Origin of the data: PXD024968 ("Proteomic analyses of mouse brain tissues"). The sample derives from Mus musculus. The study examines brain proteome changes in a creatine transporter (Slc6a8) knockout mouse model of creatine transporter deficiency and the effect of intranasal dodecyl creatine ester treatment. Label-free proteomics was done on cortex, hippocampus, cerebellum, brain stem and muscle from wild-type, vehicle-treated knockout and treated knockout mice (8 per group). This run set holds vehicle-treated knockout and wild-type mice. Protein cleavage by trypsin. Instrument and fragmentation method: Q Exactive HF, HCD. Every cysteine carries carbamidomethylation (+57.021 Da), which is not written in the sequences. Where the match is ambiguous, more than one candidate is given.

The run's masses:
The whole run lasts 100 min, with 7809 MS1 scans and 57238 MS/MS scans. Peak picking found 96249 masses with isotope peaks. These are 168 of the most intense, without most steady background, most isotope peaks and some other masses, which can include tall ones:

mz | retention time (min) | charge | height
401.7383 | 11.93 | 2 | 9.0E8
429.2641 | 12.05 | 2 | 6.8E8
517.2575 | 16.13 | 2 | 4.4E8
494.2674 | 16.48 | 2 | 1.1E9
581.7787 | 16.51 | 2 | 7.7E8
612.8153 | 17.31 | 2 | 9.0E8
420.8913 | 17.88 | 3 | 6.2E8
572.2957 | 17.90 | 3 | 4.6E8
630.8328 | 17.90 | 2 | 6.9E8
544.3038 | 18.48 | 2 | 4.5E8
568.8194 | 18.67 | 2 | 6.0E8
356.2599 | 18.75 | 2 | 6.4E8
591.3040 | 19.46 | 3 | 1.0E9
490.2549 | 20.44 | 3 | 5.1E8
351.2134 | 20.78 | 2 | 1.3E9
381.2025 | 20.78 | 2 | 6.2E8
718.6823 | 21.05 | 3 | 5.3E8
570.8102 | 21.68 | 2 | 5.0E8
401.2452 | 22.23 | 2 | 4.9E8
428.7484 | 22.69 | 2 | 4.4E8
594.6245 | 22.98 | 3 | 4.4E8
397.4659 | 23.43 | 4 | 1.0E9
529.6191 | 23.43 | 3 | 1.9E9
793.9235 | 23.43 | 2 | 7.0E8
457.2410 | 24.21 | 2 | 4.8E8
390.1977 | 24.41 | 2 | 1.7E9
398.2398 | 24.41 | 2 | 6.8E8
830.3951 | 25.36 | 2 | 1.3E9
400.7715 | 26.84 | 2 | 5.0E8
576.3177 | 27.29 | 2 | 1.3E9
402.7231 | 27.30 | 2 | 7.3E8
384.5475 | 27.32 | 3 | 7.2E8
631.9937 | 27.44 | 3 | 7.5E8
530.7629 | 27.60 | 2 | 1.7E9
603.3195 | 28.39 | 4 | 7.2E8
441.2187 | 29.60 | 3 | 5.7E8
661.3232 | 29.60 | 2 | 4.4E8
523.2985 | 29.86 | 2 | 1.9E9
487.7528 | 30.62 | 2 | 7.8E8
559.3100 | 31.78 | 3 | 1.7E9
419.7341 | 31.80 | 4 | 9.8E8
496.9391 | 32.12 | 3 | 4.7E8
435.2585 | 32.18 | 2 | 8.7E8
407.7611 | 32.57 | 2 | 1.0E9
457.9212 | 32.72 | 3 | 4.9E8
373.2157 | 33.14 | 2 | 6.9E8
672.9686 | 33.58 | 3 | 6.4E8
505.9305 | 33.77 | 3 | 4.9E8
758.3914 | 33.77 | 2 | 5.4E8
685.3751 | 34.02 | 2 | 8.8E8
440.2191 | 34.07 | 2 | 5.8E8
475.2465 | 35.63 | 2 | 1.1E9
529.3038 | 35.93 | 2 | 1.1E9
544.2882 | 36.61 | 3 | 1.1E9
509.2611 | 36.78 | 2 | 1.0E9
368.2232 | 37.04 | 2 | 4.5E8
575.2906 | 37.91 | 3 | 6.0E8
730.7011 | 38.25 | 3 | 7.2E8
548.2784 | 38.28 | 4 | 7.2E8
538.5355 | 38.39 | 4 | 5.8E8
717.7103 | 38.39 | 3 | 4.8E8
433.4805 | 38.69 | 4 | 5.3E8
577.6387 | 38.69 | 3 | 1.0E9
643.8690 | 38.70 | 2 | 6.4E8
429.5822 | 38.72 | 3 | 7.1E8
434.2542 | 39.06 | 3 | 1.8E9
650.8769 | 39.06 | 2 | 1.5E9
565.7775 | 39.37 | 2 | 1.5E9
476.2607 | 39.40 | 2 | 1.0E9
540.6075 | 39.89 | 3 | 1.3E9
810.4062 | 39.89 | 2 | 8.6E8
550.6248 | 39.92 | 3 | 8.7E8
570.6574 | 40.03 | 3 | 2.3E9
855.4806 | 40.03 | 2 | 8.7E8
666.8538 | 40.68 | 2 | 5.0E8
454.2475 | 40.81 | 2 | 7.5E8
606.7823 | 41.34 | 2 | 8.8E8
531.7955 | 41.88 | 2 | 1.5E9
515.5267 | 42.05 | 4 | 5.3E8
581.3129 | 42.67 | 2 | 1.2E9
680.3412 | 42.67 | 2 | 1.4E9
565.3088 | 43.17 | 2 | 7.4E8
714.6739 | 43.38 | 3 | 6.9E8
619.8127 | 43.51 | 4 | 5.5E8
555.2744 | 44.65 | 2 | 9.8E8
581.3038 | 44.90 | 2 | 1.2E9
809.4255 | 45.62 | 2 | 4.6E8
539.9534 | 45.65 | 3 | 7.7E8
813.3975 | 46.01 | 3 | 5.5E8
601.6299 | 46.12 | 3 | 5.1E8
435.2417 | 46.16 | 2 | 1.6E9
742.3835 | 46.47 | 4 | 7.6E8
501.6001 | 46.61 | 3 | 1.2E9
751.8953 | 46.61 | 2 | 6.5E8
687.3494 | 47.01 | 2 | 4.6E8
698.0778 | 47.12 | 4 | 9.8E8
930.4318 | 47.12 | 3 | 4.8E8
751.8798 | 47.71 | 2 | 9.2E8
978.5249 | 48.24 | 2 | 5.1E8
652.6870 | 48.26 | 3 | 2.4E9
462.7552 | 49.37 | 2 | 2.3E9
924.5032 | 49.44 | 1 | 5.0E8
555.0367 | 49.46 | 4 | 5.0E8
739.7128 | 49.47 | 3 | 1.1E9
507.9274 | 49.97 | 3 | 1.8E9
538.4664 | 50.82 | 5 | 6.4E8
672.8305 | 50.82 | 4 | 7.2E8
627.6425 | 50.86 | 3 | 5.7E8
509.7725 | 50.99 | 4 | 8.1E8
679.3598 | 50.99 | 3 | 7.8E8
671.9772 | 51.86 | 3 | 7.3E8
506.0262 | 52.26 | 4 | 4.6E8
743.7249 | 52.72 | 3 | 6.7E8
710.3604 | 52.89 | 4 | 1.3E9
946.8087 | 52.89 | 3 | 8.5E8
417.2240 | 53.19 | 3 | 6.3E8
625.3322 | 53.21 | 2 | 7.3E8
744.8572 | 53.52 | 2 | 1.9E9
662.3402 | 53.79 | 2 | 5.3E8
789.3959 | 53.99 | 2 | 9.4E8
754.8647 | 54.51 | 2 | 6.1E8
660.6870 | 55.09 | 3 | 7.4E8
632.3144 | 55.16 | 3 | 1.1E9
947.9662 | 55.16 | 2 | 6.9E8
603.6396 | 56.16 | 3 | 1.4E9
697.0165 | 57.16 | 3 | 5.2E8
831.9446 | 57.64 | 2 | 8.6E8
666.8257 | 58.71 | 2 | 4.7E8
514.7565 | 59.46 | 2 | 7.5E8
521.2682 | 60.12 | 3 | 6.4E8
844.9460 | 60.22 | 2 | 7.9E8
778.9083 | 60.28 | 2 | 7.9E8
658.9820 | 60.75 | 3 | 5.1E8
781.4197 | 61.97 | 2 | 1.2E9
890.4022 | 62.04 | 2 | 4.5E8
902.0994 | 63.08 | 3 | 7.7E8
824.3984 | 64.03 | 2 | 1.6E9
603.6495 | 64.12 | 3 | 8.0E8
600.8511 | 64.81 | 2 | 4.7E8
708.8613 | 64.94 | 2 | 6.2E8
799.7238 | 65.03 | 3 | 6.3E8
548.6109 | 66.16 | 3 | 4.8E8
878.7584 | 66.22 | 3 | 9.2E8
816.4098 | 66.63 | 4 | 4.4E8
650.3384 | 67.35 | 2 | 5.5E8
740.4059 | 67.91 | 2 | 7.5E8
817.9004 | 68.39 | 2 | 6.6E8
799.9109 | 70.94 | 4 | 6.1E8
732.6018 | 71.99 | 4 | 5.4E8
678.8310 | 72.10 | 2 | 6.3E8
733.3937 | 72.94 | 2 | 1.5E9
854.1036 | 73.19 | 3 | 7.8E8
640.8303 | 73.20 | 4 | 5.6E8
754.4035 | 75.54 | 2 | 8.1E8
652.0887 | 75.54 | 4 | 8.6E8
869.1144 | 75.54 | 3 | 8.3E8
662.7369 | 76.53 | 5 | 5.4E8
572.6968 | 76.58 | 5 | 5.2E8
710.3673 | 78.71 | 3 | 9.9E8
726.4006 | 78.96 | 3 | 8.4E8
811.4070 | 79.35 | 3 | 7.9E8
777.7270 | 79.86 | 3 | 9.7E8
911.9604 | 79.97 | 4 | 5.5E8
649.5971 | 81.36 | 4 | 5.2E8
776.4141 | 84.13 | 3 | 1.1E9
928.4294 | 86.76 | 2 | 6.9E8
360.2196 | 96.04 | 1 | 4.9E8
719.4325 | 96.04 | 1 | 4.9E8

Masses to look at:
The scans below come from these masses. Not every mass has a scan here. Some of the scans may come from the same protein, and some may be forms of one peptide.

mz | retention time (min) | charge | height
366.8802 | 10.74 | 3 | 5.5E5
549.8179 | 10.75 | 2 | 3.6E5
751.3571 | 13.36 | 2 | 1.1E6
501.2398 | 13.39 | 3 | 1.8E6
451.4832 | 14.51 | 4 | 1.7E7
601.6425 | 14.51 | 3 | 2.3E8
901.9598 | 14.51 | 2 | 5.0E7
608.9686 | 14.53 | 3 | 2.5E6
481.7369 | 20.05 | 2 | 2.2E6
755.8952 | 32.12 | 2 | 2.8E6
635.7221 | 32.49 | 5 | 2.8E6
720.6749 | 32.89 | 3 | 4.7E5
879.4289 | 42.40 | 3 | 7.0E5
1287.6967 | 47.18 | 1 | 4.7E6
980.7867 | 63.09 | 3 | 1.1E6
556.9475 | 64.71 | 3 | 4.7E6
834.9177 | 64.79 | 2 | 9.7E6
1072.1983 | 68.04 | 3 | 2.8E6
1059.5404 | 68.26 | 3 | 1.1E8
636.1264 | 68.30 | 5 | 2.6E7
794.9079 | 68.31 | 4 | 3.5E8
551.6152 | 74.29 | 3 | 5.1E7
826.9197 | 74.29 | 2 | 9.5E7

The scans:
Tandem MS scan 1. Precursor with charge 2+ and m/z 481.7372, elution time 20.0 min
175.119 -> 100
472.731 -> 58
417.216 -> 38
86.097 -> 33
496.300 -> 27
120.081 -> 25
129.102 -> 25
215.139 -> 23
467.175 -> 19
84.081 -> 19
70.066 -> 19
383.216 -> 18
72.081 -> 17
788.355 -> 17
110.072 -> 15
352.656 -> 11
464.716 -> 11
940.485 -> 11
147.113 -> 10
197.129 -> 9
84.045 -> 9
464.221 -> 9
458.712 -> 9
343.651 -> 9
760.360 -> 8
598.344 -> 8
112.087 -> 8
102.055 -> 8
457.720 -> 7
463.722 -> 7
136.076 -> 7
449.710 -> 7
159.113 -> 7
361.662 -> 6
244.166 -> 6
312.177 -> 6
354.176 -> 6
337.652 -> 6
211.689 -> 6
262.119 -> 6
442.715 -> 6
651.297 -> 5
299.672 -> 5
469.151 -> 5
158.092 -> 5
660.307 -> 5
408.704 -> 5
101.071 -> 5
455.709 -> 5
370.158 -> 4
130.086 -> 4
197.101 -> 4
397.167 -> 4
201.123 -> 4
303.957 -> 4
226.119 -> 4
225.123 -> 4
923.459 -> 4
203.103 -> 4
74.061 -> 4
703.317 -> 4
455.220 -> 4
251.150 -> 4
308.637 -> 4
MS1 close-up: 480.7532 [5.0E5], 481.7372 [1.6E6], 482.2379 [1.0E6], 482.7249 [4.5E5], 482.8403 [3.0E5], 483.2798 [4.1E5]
Sequences that fit: {"ELSDIAHR plus a sodium ion in place of a proton (+21.982 Da), site not determined": "90%"}
Explained peaks:
m/z 175.119: y1 +R
m/z 312.177: y2 +H
m/z 383.216: y3 +A
m/z 496.300: y4 +I
m/z 417.216: y7^2+ +LSD[+21.9819]
m/z 467.175: b4
m/z 651.297: b6 +IA
m/z 788.355: b7 +H
m/z 158.092: y1-NH3
m/z 703.317: y6-NH3
m/z 408.704: y7-NH3^2+
m/z 225.123: b2-H2O
m/z 102.055: a1
m/z 215.139: a2
m/z 760.360: a7
m/z 472.731: p-H2O^2+
m/z 201.123: int. LS
m/z 84.045: Imm-E-H2O
m/z 86.097: Imm-L/I
m/z 110.072: Imm-H
m/z 112.087: Imm-R-NH3

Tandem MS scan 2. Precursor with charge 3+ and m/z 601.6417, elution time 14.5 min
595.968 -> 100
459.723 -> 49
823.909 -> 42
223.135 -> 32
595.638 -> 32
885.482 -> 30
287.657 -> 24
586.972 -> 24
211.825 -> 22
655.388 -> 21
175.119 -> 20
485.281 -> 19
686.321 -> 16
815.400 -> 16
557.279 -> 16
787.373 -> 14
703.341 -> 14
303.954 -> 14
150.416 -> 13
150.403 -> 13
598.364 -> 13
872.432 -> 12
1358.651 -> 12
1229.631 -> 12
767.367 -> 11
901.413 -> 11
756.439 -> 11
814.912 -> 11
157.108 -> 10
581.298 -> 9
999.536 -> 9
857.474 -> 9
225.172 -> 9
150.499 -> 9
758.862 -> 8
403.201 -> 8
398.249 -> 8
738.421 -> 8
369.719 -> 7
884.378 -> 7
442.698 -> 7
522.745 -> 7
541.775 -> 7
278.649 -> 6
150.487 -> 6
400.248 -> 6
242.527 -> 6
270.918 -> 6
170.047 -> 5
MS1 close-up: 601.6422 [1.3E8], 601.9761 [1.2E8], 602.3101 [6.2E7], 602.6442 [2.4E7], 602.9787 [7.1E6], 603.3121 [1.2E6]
Sequences that fit: {"RLQSIGTENTEENRR": "99%"}
Explained peaks:
m/z 175.119: y1 +R
m/z 223.135: y3^2+ +NR
m/z 287.657: y4^2+ +E
m/z 703.341: y5 +E
m/z 459.723: y7^2+ +NT
m/z 767.367: y13^2+
m/z 823.909: y14^2+ +L
m/z 398.249: b3 +RLQ
m/z 485.281: b4 +S
m/z 598.364: b5 +I
m/z 655.388: b6 +G
m/z 756.439: b7 +T
m/z 885.482: b8 +E
m/z 999.536: b9 +N
m/z 1229.631: b11 +TE
m/z 1358.651: b12 +E
m/z 814.912: b14^2+ +NR
m/z 157.108: y1-H2O
m/z 557.279: y4-NH3
m/z 278.649: y4-H2O^2+
m/z 686.321: y5-NH3
m/z 787.373: y6-NH3
m/z 901.413: y7-NH3
m/z 758.862: y13-NH3^2+
m/z 815.400: y14-NH3^2+
m/z 738.421: b7-H2O
m/z 369.719: b7-H2O^2+
m/z 541.775: b10-H2O^2+
m/z 595.638: p-H2O^3+
m/z 595.968: p-NH3^3+

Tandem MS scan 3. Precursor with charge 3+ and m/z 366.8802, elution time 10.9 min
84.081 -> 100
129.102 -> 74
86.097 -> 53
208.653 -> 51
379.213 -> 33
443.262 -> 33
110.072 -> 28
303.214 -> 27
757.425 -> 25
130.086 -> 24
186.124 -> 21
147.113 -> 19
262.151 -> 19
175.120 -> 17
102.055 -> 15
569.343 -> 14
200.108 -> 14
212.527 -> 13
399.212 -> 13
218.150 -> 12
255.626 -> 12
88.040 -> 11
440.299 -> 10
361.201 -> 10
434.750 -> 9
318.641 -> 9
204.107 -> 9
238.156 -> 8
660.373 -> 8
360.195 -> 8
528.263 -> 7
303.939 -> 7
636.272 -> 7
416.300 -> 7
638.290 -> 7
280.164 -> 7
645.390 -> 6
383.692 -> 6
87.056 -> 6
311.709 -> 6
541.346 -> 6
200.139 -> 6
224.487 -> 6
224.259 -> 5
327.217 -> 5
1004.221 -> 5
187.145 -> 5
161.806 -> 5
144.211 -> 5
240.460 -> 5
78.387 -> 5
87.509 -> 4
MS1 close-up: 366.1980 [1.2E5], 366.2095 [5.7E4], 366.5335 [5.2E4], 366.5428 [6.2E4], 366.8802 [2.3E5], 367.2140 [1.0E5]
Sequences that fit: {"NVKPEDIKR": "99%"}
Explained peaks:
m/z 175.120: y1 +R
m/z 303.214: y2 +K
m/z 416.300: y3 +I
m/z 208.653: y3^2+
m/z 660.373: y5 +ED
m/z 757.425: y6 +P
m/z 379.213: y6^2+
m/z 443.262: y7^2+ +K
m/z 200.139: y3-NH3^2+
m/z 434.750: y7-NH3^2+
m/z 87.056: a1
m/z 186.124: a2
m/z 361.201: p-NH3^3+
m/z 84.081: Imm-K-NH3
m/z 86.097: Imm-L/I
m/z 88.040: Imm-D
m/z 102.055: Imm-E

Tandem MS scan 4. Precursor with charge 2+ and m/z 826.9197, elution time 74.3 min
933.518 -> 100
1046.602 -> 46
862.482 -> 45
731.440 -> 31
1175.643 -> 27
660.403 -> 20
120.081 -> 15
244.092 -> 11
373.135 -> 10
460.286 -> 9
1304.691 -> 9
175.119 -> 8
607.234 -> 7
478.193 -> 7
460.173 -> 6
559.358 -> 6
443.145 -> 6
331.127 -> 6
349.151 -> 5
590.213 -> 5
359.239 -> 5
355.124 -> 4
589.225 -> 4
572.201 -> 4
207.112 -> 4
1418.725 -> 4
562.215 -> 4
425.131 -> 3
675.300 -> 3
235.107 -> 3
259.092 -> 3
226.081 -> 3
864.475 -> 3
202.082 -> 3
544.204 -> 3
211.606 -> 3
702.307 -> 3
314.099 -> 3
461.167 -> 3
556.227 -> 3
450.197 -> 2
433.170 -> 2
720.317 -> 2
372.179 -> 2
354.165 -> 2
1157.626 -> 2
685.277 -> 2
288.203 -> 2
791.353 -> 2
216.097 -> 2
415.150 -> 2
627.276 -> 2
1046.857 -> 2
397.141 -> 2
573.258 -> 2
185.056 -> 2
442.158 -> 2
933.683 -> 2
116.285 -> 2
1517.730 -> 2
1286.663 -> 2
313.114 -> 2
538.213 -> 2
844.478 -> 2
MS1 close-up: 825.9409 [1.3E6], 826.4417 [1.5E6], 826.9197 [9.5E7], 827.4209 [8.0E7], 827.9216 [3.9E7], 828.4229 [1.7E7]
Sequences that fit: {"FSNEEIAMATVTALR": "99%"}
Explained peaks:
m/z 175.119: y1 +R
m/z 288.203: y2 +L
m/z 359.239: y3 +A
m/z 460.286: y4 +T
m/z 559.358: y5 +V
m/z 660.403: y6 +T
m/z 731.440: y7 +A
m/z 862.482: y8 +M
m/z 933.518: y9 +A
m/z 1046.602: y10 +I
m/z 1175.643: y11 +E
m/z 1304.691: y12 +E
m/z 1418.725: y13 +N
m/z 235.107: b2 +FS
m/z 349.151: b3 +N
m/z 478.193: b4 +E
m/z 607.234: b5 +E
m/z 720.317: b6 +I
m/z 791.353: b7 +A
m/z 844.478: y8-H2O
m/z 1157.626: y11-H2O
m/z 1286.663: y12-H2O
m/z 461.167: b4-NH3
m/z 589.225: b5-H2O
m/z 590.213: b5-NH3
m/z 702.307: b6-H2O
m/z 207.112: a2
m/z 450.197: a4
m/z 202.082: int. SN
m/z 216.097: int. NE-CO
m/z 226.081: int. NE-H2O
m/z 244.092: int. NE
m/z 259.092: int. EE
m/z 313.114: int. SNE-H2O
m/z 331.127: int. SNE
m/z 354.165: int. EEI-H2O
m/z 355.124: int. NEE-H2O
m/z 372.179: int. EEI
m/z 373.135: int. NEE
m/z 120.081: Imm-F

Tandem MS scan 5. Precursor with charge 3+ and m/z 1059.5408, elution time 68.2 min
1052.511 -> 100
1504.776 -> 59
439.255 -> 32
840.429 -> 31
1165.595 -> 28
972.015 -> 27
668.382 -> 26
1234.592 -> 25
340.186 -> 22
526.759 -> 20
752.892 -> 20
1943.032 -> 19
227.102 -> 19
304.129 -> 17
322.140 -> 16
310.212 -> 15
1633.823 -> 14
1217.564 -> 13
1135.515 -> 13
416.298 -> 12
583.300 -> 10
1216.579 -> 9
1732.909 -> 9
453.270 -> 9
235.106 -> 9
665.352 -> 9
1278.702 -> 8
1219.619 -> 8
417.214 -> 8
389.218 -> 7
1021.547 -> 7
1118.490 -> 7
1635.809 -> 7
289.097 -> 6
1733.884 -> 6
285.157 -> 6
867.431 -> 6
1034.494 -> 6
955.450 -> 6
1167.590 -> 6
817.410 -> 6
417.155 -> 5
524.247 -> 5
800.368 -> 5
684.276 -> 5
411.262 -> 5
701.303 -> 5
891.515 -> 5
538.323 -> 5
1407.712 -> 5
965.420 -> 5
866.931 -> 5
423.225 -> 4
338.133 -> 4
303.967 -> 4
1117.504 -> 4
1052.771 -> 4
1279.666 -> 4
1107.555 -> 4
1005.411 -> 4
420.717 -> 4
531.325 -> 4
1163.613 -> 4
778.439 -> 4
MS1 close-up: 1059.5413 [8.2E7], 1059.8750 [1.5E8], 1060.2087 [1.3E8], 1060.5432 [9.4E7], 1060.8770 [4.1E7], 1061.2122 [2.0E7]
Sequences that fit: {"YASICQQNGIVPIVEPEILPDGDHDLKR": "99%"}
Explained peaks:
m/z 416.298: y3 +LKR
m/z 531.325: y4 +D
m/z 668.382: y5 +H
m/z 840.429: y7 +GD
m/z 420.717: y7^2+
m/z 955.450: y8 +D
m/z 1052.511: y9 +P
m/z 526.759: y9^2+
m/z 1165.595: y10 +L
m/z 583.300: y10^2+
m/z 1278.702: y11 +I
m/z 1407.712: y12 +E
m/z 1504.776: y13 +P
m/z 752.892: y13^2+
m/z 1633.823: y14 +E
m/z 817.410: y14^2+
m/z 1732.909: y15 +V
m/z 866.931: y15^2+
m/z 1943.032: y17 +PI
m/z 972.015: y17^2+
m/z 1021.547: y18^2+ +V
m/z 1163.613: y21^2+ +NGI
m/z 235.106: b2 +YA
m/z 322.140: b3 +S
m/z 965.420: b8
m/z 1135.515: b10 +GI
m/z 1234.592: b11 +V
m/z 1034.494: y9-H2O
m/z 304.129: b3-H2O
m/z 417.214: b4-H2O
m/z 1005.411: b9-NH3
m/z 1117.504: b10-H2O
m/z 1118.490: b10-NH3
m/z 1216.579: b11-H2O
m/z 1217.564: b11-NH3
m/z 227.102: int. EP
m/z 285.157: int. NGI
m/z 289.097: int. CQ
m/z 310.212: int. IVP
m/z 340.186: int. PEI
m/z 417.155: int. CQQ
m/z 439.255: int. PIVE
m/z 453.270: int. PEIL
m/z 665.352: int. PIVEPE
m/z 867.431: y15^2+ isotope

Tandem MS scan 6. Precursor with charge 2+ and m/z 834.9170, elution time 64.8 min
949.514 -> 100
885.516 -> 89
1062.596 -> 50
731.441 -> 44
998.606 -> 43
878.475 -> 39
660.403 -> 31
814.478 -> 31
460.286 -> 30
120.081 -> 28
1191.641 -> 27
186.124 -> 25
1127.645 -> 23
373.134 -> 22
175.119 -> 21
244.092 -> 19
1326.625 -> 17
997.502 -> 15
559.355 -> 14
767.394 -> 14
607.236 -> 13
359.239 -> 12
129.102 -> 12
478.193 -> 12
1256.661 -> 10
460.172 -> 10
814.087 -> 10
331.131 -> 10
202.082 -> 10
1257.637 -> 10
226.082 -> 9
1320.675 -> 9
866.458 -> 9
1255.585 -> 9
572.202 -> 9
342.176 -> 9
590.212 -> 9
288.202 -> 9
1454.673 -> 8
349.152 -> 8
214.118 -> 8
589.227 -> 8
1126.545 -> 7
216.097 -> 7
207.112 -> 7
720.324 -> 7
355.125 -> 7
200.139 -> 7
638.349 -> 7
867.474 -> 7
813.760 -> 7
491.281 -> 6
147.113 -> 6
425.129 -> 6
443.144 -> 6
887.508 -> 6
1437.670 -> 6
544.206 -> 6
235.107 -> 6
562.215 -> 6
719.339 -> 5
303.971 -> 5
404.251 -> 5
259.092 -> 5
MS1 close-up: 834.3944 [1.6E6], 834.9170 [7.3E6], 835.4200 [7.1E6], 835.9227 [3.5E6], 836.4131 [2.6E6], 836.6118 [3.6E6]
Relative to scan 4, the neutral mass is about 15.99 Da heavier. Shared peaks include that scan's b6, y1, y2, y3, y4, y5, y6 and y7. Moved by the same mass: scan 4's y8 to 878.475, y9 to 949.514, y10 to 1062.596, y11 to 1191.641, y12 to 1320.675.
Sequences that fit: {"FSNEEIAM[+15.9949]ATVTALR": "99%"}
Explained peaks:
m/z 175.119: y1 +R
m/z 288.202: y2 +L
m/z 359.239: y3 +A
m/z 460.286: y4 +T
m/z 559.355: y5 +V
m/z 660.403: y6 +T
m/z 731.441: y7 +A
m/z 878.475: y8 +M[+15.9949]
m/z 949.514: y9 +A
m/z 1062.596: y10 +I
m/z 1191.641: y11 +E
m/z 1320.675: y12 +E
m/z 235.107: b2 +FS
m/z 349.152: b3 +N
m/z 478.193: b4 +E
m/z 607.236: b5 +E
m/z 720.324: b6 +I
m/z 814.478: y8-CH4SO
m/z 885.516: y9-CH4SO
m/z 998.606: y10-CH4SO
m/z 1127.645: y11-CH4SO
m/z 589.227: b5-H2O
m/z 590.212: b5-NH3
m/z 207.112: a2
m/z 202.082: int. SN
m/z 216.097: int. NE-CO
m/z 226.082: int. NE-H2O
m/z 244.092: int. NE
m/z 259.092: int. EE
m/z 355.125: int. NEE-H2O
m/z 373.134: int. NEE
m/z 120.081: Imm-F
Apparently also in the isolation window: NVQAEEMVEFSSGLK (2+, m/z 834.40): y1 147.113, b2 214.118, b3 342.176, y4 404.251, y5 491.281, y6 638.349, y7 767.394, y8 866.458, y9 997.502, y10 1126.545, y11 1255.585, y12 1326.625, y13 1454.673

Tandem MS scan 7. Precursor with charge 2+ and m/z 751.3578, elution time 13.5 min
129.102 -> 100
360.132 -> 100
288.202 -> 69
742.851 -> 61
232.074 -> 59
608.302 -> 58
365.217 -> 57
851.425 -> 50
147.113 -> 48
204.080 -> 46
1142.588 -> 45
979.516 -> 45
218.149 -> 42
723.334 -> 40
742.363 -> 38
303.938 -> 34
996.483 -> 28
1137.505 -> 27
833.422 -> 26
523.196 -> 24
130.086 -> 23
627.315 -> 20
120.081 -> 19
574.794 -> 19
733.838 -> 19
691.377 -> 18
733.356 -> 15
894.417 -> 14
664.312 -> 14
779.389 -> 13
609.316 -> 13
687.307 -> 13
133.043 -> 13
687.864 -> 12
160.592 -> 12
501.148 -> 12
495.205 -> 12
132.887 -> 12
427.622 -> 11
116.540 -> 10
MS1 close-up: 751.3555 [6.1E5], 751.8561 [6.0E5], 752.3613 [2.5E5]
Sequences that fit: {"CAQYKKDGADFAK": "99%"}
Explained peaks:
m/z 147.113: y1 +K
m/z 218.149: y2 +A
m/z 365.217: y3 +F
m/z 608.302: y6 +GAD
m/z 723.334: y7 +D
m/z 851.425: y8 +K
m/z 979.516: y9 +K
m/z 1142.588: y10 +Y
m/z 232.074: b2 +CA
m/z 360.132: b3 +Q
m/z 523.196: b4 +Y
m/z 779.389: b6 +KK
m/z 894.417: b7 +D
m/z 1137.505: b10 +GAD
m/z 129.102: y1-H2O
m/z 130.086: y1-NH3
m/z 833.422: y8-H2O
m/z 627.315: y11-NH3^2+
m/z 133.043: a1
m/z 204.080: a2
m/z 495.205: a4
m/z 742.363: p-H2O^2+
m/z 742.851: p-NH3^2+
m/z 120.081: Imm-F

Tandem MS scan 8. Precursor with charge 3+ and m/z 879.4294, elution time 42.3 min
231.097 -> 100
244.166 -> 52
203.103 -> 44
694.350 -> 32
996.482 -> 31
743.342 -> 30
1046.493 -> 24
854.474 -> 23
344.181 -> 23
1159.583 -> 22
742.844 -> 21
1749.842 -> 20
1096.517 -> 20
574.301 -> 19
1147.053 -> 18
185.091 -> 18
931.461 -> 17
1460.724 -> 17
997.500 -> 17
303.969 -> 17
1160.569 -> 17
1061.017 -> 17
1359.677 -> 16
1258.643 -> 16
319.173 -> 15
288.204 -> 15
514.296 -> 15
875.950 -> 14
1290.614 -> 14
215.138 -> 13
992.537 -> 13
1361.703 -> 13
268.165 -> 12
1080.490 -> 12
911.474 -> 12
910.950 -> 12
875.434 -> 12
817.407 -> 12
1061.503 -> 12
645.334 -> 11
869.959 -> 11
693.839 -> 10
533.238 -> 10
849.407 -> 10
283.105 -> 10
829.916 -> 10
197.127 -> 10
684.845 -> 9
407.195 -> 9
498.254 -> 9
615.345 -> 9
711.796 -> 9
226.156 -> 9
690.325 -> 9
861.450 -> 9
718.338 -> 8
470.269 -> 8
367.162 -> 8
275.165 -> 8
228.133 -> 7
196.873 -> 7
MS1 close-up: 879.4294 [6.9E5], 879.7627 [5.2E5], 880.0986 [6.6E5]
Sequences that fit: {"TEITAEGNASTTTTVIDNKN[+0.9840]GCIPK": "95%"}
Explained peaks:
m/z 244.166: y2 +PK
m/z 574.301: y5 +GCI
m/z 931.461: y8 +NKN[+0.9840]
m/z 1046.493: y9 +D
m/z 1159.583: y10 +I
m/z 1258.643: y11 +V
m/z 1359.677: y12 +T
m/z 1460.724: y13 +T
m/z 1749.842: y16 +STT
m/z 875.434: y16^2+
m/z 910.950: y17^2+ +A
m/z 996.482: y19^2+ +GN
m/z 1061.017: y20^2+ +E
m/z 1096.517: y21^2+ +A
m/z 1147.053: y22^2+ +T
m/z 231.097: b2 +TE
m/z 344.181: b3 +I
m/z 226.156: y2-H2O
m/z 498.254: b5-H2O
m/z 203.103: a2
m/z 197.127: int. IT-H2O
m/z 215.138: int. IT

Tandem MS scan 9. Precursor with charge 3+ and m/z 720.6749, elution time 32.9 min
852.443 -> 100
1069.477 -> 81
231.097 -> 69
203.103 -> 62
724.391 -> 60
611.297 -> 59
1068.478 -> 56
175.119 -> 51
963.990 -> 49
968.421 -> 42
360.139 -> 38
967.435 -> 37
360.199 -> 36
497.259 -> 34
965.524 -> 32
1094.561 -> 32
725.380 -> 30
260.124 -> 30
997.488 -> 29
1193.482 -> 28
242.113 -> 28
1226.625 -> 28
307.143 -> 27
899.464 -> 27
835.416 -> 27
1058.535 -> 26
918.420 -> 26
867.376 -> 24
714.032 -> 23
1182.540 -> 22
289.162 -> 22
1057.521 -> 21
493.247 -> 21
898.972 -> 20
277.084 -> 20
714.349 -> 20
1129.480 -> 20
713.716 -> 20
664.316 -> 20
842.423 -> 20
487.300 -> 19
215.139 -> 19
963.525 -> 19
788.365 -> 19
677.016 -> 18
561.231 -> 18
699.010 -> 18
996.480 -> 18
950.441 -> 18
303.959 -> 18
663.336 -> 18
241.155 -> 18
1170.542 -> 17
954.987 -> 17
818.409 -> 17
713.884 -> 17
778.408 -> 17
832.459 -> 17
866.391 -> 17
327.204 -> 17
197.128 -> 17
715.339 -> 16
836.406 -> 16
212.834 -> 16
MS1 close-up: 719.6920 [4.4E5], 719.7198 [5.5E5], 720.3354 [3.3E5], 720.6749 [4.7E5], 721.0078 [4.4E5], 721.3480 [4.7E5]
Sequences that fit: unassigned

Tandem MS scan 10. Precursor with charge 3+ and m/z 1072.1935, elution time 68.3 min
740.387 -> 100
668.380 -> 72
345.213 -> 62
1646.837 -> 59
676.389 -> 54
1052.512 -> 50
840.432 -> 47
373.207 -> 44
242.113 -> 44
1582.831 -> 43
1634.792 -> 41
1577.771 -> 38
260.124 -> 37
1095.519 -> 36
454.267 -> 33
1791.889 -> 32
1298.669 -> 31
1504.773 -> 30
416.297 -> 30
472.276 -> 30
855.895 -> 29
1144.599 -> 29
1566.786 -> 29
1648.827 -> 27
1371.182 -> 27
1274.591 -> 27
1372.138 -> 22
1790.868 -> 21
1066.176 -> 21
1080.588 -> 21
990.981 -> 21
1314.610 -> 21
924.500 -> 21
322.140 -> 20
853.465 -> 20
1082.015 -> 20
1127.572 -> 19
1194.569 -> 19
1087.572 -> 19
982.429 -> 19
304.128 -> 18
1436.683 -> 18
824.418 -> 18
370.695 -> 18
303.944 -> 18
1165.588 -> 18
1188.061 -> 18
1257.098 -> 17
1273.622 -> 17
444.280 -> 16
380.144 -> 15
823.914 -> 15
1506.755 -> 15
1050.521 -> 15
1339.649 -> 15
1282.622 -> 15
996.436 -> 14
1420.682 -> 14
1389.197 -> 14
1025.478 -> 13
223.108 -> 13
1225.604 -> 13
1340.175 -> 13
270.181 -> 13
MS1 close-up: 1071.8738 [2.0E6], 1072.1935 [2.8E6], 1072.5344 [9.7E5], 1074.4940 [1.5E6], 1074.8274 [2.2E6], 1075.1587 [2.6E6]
Sequences that fit: {"YASICQQNGIVPIVEPEILPDGDHDLKR with a potassium ion in place of a proton (+37.956 Da) (unlocalised)": "40%"}
Explained peaks:
m/z 416.297: y3 +LKR
m/z 668.380: y5 +HD
m/z 840.432: y7 +GD
m/z 1052.512: y9 +PD
m/z 1165.588: y10 +L
m/z 1504.773: y13 +PEI
m/z 990.981: y17^2+
m/z 322.140: b3 +YAS
m/z 304.128: b3-H2O
m/z 1314.610: b12-NH3
m/z 1066.176: p-H2O^3+
m/z 270.181: int. GIV

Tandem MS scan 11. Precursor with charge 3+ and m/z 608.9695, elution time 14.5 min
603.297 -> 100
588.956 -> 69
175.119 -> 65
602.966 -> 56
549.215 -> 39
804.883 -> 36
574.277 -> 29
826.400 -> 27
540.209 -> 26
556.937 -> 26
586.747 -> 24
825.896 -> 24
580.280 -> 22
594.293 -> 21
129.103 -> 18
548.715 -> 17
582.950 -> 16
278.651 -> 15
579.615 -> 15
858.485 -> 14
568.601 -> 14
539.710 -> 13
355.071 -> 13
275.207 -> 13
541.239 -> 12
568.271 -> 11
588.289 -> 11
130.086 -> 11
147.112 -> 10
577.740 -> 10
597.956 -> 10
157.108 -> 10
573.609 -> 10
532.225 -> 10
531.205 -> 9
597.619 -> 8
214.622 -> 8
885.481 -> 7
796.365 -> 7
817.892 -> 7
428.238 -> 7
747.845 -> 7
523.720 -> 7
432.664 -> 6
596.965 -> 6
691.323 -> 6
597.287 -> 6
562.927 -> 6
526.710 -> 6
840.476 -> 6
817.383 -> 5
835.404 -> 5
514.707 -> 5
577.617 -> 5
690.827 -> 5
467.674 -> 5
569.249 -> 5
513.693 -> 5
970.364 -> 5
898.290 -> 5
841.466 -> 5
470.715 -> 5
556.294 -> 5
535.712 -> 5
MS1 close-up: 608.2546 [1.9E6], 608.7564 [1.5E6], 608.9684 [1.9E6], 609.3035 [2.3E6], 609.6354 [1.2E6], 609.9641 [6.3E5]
Sequences that fit: {"RLQSIGTENTEENRR and a sodium ion in place of a proton (+21.982 Da), position not fixed by the fragments": "35%"}
Explained peaks:
m/z 175.119: y1 +R
m/z 470.715: y7^2+
m/z 556.937: y14^3+
m/z 885.481: b8
m/z 690.827: b12^2+
m/z 747.845: b13^2+ +N
m/z 825.896: b14^2+ +R
m/z 157.108: y1-H2O
m/z 428.238: y3-NH3
m/z 214.622: y3-NH3^2+
m/z 556.294: y4-H2O
m/z 278.651: y4-H2O^2+
m/z 817.383: b14-NH3^2+
m/z 602.966: p-H2O^3+
m/z 603.297: p-NH3^3+
m/z 691.323: b12^2+ isotope
m/z 817.892: b14-NH3^2+ isotope
m/z 826.400: b14^2+ isotope

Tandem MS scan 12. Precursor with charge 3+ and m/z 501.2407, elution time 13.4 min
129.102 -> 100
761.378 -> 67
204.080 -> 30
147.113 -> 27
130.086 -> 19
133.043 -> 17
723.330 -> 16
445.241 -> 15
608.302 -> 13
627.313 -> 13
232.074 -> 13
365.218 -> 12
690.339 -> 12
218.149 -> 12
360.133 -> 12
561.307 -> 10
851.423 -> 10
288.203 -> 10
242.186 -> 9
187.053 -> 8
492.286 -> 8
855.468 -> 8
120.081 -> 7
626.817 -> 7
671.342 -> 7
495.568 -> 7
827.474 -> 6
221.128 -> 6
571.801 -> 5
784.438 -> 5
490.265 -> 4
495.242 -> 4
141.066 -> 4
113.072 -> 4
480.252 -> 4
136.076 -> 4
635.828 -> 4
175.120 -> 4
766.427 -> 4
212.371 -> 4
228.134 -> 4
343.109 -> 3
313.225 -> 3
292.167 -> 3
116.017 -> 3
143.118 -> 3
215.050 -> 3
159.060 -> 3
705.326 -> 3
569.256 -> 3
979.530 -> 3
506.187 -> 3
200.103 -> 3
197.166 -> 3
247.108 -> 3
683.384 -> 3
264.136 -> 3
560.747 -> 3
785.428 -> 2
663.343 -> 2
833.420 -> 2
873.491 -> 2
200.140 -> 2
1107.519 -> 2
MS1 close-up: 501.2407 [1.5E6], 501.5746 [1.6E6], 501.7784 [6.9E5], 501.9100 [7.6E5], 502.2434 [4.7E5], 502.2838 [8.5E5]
Same neutral mass as scan 7, at another charge and at about the same time. Shared peaks include that scan's b3, y1, y2, y3, y6, y7, y8 and y9.
Sequences that fit: {"CAQYKKDGADFAK": "99%"}
Explained peaks:
m/z 147.113: y1 +K
m/z 218.149: y2 +A
m/z 365.218: y3 +F
m/z 480.252: y4 +D
m/z 608.302: y6 +GA
m/z 723.330: y7 +D
m/z 851.423: y8 +K
m/z 979.530: y9 +K
m/z 490.265: y9^2+
m/z 571.801: y10^2+ +Y
m/z 635.828: y11^2+ +Q
m/z 671.342: y12^2+ +A
m/z 232.074: b2 +CA
m/z 360.133: b3 +Q
m/z 569.256: b10^2+
m/z 129.102: y1-H2O
m/z 130.086: y1-NH3
m/z 200.140: y2-H2O
m/z 705.326: y7-H2O
m/z 833.420: y8-H2O
m/z 626.817: y11-H2O^2+
m/z 627.313: y11-NH3^2+
m/z 343.109: b3-NH3
m/z 761.378: b6-H2O
m/z 560.747: b10-NH3^2+
m/z 133.043: a1
m/z 204.080: a2
m/z 495.242: p-H2O^3+
m/z 495.568: p-NH3^3+
m/z 200.103: int. AQ
m/z 292.167: int. YK
m/z 120.081: Imm-F
m/z 136.076: Imm-Y

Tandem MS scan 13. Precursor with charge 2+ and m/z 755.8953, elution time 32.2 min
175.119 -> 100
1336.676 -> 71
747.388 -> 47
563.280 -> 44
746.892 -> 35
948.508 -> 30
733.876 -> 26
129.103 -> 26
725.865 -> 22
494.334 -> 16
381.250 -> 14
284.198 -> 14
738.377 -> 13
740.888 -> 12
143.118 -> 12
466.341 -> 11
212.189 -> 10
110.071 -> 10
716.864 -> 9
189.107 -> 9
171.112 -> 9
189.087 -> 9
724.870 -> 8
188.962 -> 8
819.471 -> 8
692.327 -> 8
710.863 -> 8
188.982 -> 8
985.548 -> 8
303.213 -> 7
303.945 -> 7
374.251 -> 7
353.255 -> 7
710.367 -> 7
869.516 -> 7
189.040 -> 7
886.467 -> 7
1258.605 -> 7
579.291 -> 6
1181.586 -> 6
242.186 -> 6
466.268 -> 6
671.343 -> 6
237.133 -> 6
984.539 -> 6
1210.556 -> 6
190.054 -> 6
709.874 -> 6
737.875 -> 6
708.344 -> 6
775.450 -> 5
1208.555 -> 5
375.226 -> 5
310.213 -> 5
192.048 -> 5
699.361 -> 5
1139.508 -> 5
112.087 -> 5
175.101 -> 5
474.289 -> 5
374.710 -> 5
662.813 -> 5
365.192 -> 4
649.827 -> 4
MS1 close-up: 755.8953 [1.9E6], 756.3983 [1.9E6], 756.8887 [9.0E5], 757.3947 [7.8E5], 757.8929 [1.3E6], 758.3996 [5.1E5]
Sequences that fit: {"GILAADESTGSIAKR, carrying a sodium ion in place of a proton (+21.982 Da) at an undetermined site": "90%"}
Explained peaks:
m/z 175.119: y1 +R
m/z 303.213: y2 +K
m/z 374.251: y3 +A
m/z 819.471: y8
m/z 948.508: y9 +E
m/z 171.112: b2 +GI
m/z 284.198: b3 +L
m/z 563.280: b6 +AAD[+21.9819]
m/z 692.327: b7 +E
m/z 1208.555: b13
m/z 1336.676: b14 +K
m/z 1210.556: y12-NH3
m/z 143.118: a2
m/z 746.892: p-H2O^2+
m/z 747.388: p-NH3^2+
m/z 189.087: int. ST
m/z 112.087: Imm-R-NH3

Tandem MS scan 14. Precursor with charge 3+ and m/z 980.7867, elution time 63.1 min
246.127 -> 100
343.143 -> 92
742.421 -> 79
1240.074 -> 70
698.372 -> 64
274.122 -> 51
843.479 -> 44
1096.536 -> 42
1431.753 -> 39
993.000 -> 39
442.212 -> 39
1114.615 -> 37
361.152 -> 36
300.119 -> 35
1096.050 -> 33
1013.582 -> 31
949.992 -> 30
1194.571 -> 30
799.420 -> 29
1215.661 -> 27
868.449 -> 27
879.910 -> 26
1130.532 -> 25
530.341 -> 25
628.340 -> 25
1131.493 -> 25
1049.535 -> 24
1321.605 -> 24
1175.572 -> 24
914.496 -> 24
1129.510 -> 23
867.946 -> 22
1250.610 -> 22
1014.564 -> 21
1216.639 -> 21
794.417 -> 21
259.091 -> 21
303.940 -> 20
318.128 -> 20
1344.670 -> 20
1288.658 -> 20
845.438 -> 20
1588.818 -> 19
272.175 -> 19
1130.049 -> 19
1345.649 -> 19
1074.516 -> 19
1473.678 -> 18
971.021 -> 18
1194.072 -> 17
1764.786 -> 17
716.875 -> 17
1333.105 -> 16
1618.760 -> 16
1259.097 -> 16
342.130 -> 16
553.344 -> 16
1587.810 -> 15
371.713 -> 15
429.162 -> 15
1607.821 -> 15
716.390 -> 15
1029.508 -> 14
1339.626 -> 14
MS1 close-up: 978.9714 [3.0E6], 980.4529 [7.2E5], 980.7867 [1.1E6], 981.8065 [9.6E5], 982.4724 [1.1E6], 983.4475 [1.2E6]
Sequences that fit: {"CISVPEDVYEQGCVKDVDEGLQAAEK isolated at M+2": "90%"}
Explained peaks:
m/z 716.390: y7
m/z 845.438: y8 +E
m/z 1618.760: y15
m/z 1240.074: y22^2+
m/z 1333.105: y24^2+ +SV
m/z 274.122: b2 +CI
m/z 361.152: b3 +S
m/z 1764.786: b15
m/z 698.372: y7-H2O
m/z 343.143: b3-H2O
m/z 442.212: b4-H2O
m/z 1131.493: b20-H2O^2+
m/z 246.127: a2
m/z 342.130: int. PED

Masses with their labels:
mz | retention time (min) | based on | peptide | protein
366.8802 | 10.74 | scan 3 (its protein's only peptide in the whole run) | NVKPEDIKR | Pmpca (rests on one peptide)
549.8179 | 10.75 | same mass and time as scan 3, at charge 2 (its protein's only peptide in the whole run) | NVKPEDIKR | Pmpca (rests on one peptide)
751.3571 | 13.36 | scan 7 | CAQYKKDGADFAK | Aldoa (or a close relative)
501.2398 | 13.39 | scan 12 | CAQYKKDGADFAK | Aldoa (or a close relative)
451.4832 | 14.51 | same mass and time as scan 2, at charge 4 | RLQSIGTENTEENRR | Aldoa
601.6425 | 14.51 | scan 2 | RLQSIGTENTEENRR | Aldoa
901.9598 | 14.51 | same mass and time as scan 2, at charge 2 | RLQSIGTENTEENRR | Aldoa
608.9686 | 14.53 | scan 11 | RLQSIGTENTEENRR with a sodium ion in place of a proton (+21.982 Da); the site is not settled (only a guess) | Aldoa, if the peptide is right
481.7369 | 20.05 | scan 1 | ELSDIAHR + a sodium ion in place of a proton (+21.982 Da) (site open) | Aldoa
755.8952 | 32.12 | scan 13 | GILAADESTGSIAKR, carrying a sodium ion in place of a proton (+21.982 Da) at an undetermined site | Aldoa
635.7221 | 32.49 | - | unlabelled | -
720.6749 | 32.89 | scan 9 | unlabelled | -
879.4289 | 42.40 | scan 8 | TEITAEGNASTTTTVIDNKN[+0.9840]GCIPK | Trdn
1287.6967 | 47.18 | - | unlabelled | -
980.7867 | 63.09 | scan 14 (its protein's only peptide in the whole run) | CISVPEDVYEQGCVKDVDEGLQAAEK isolated at M+2 | Acacb (rests on one peptide)
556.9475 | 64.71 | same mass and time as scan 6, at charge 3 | FSNEEIAM[+15.9949]ATVTALR | Aldoa
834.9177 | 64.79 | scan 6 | FSNEEIAM[+15.9949]ATVTALR | Aldoa
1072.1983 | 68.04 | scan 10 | YASICQQNGIVPIVEPEILPDGDHDLKR with a potassium ion in place of a proton (+37.956 Da); the site is not settled (only a guess) | Aldoa (or a close relative), if the peptide is right
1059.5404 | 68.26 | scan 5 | YASICQQNGIVPIVEPEILPDGDHDLKR | Aldoa (or a close relative)
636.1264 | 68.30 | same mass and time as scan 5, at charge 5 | YASICQQNGIVPIVEPEILPDGDHDLKR | Aldoa (or a close relative)
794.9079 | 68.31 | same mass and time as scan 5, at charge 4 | YASICQQNGIVPIVEPEILPDGDHDLKR | Aldoa (or a close relative)
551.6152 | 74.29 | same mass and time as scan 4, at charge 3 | FSNEEIAMATVTALR | Aldoa
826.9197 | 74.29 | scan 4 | FSNEEIAMATVTALR | Aldoa

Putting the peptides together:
- Scans 1, 2, 4, 5, 6, 7, 12 and 13: 6 peptides of Fructose-bisphosphate aldolase A (Aldoa, P05064). These scans cover residues 15-22, 29-57, 135-147, 174-201 and 244-258 of its 364 residues. 2 of the peptides could also come from a close relative. Scans 10 and 11 may belong here too.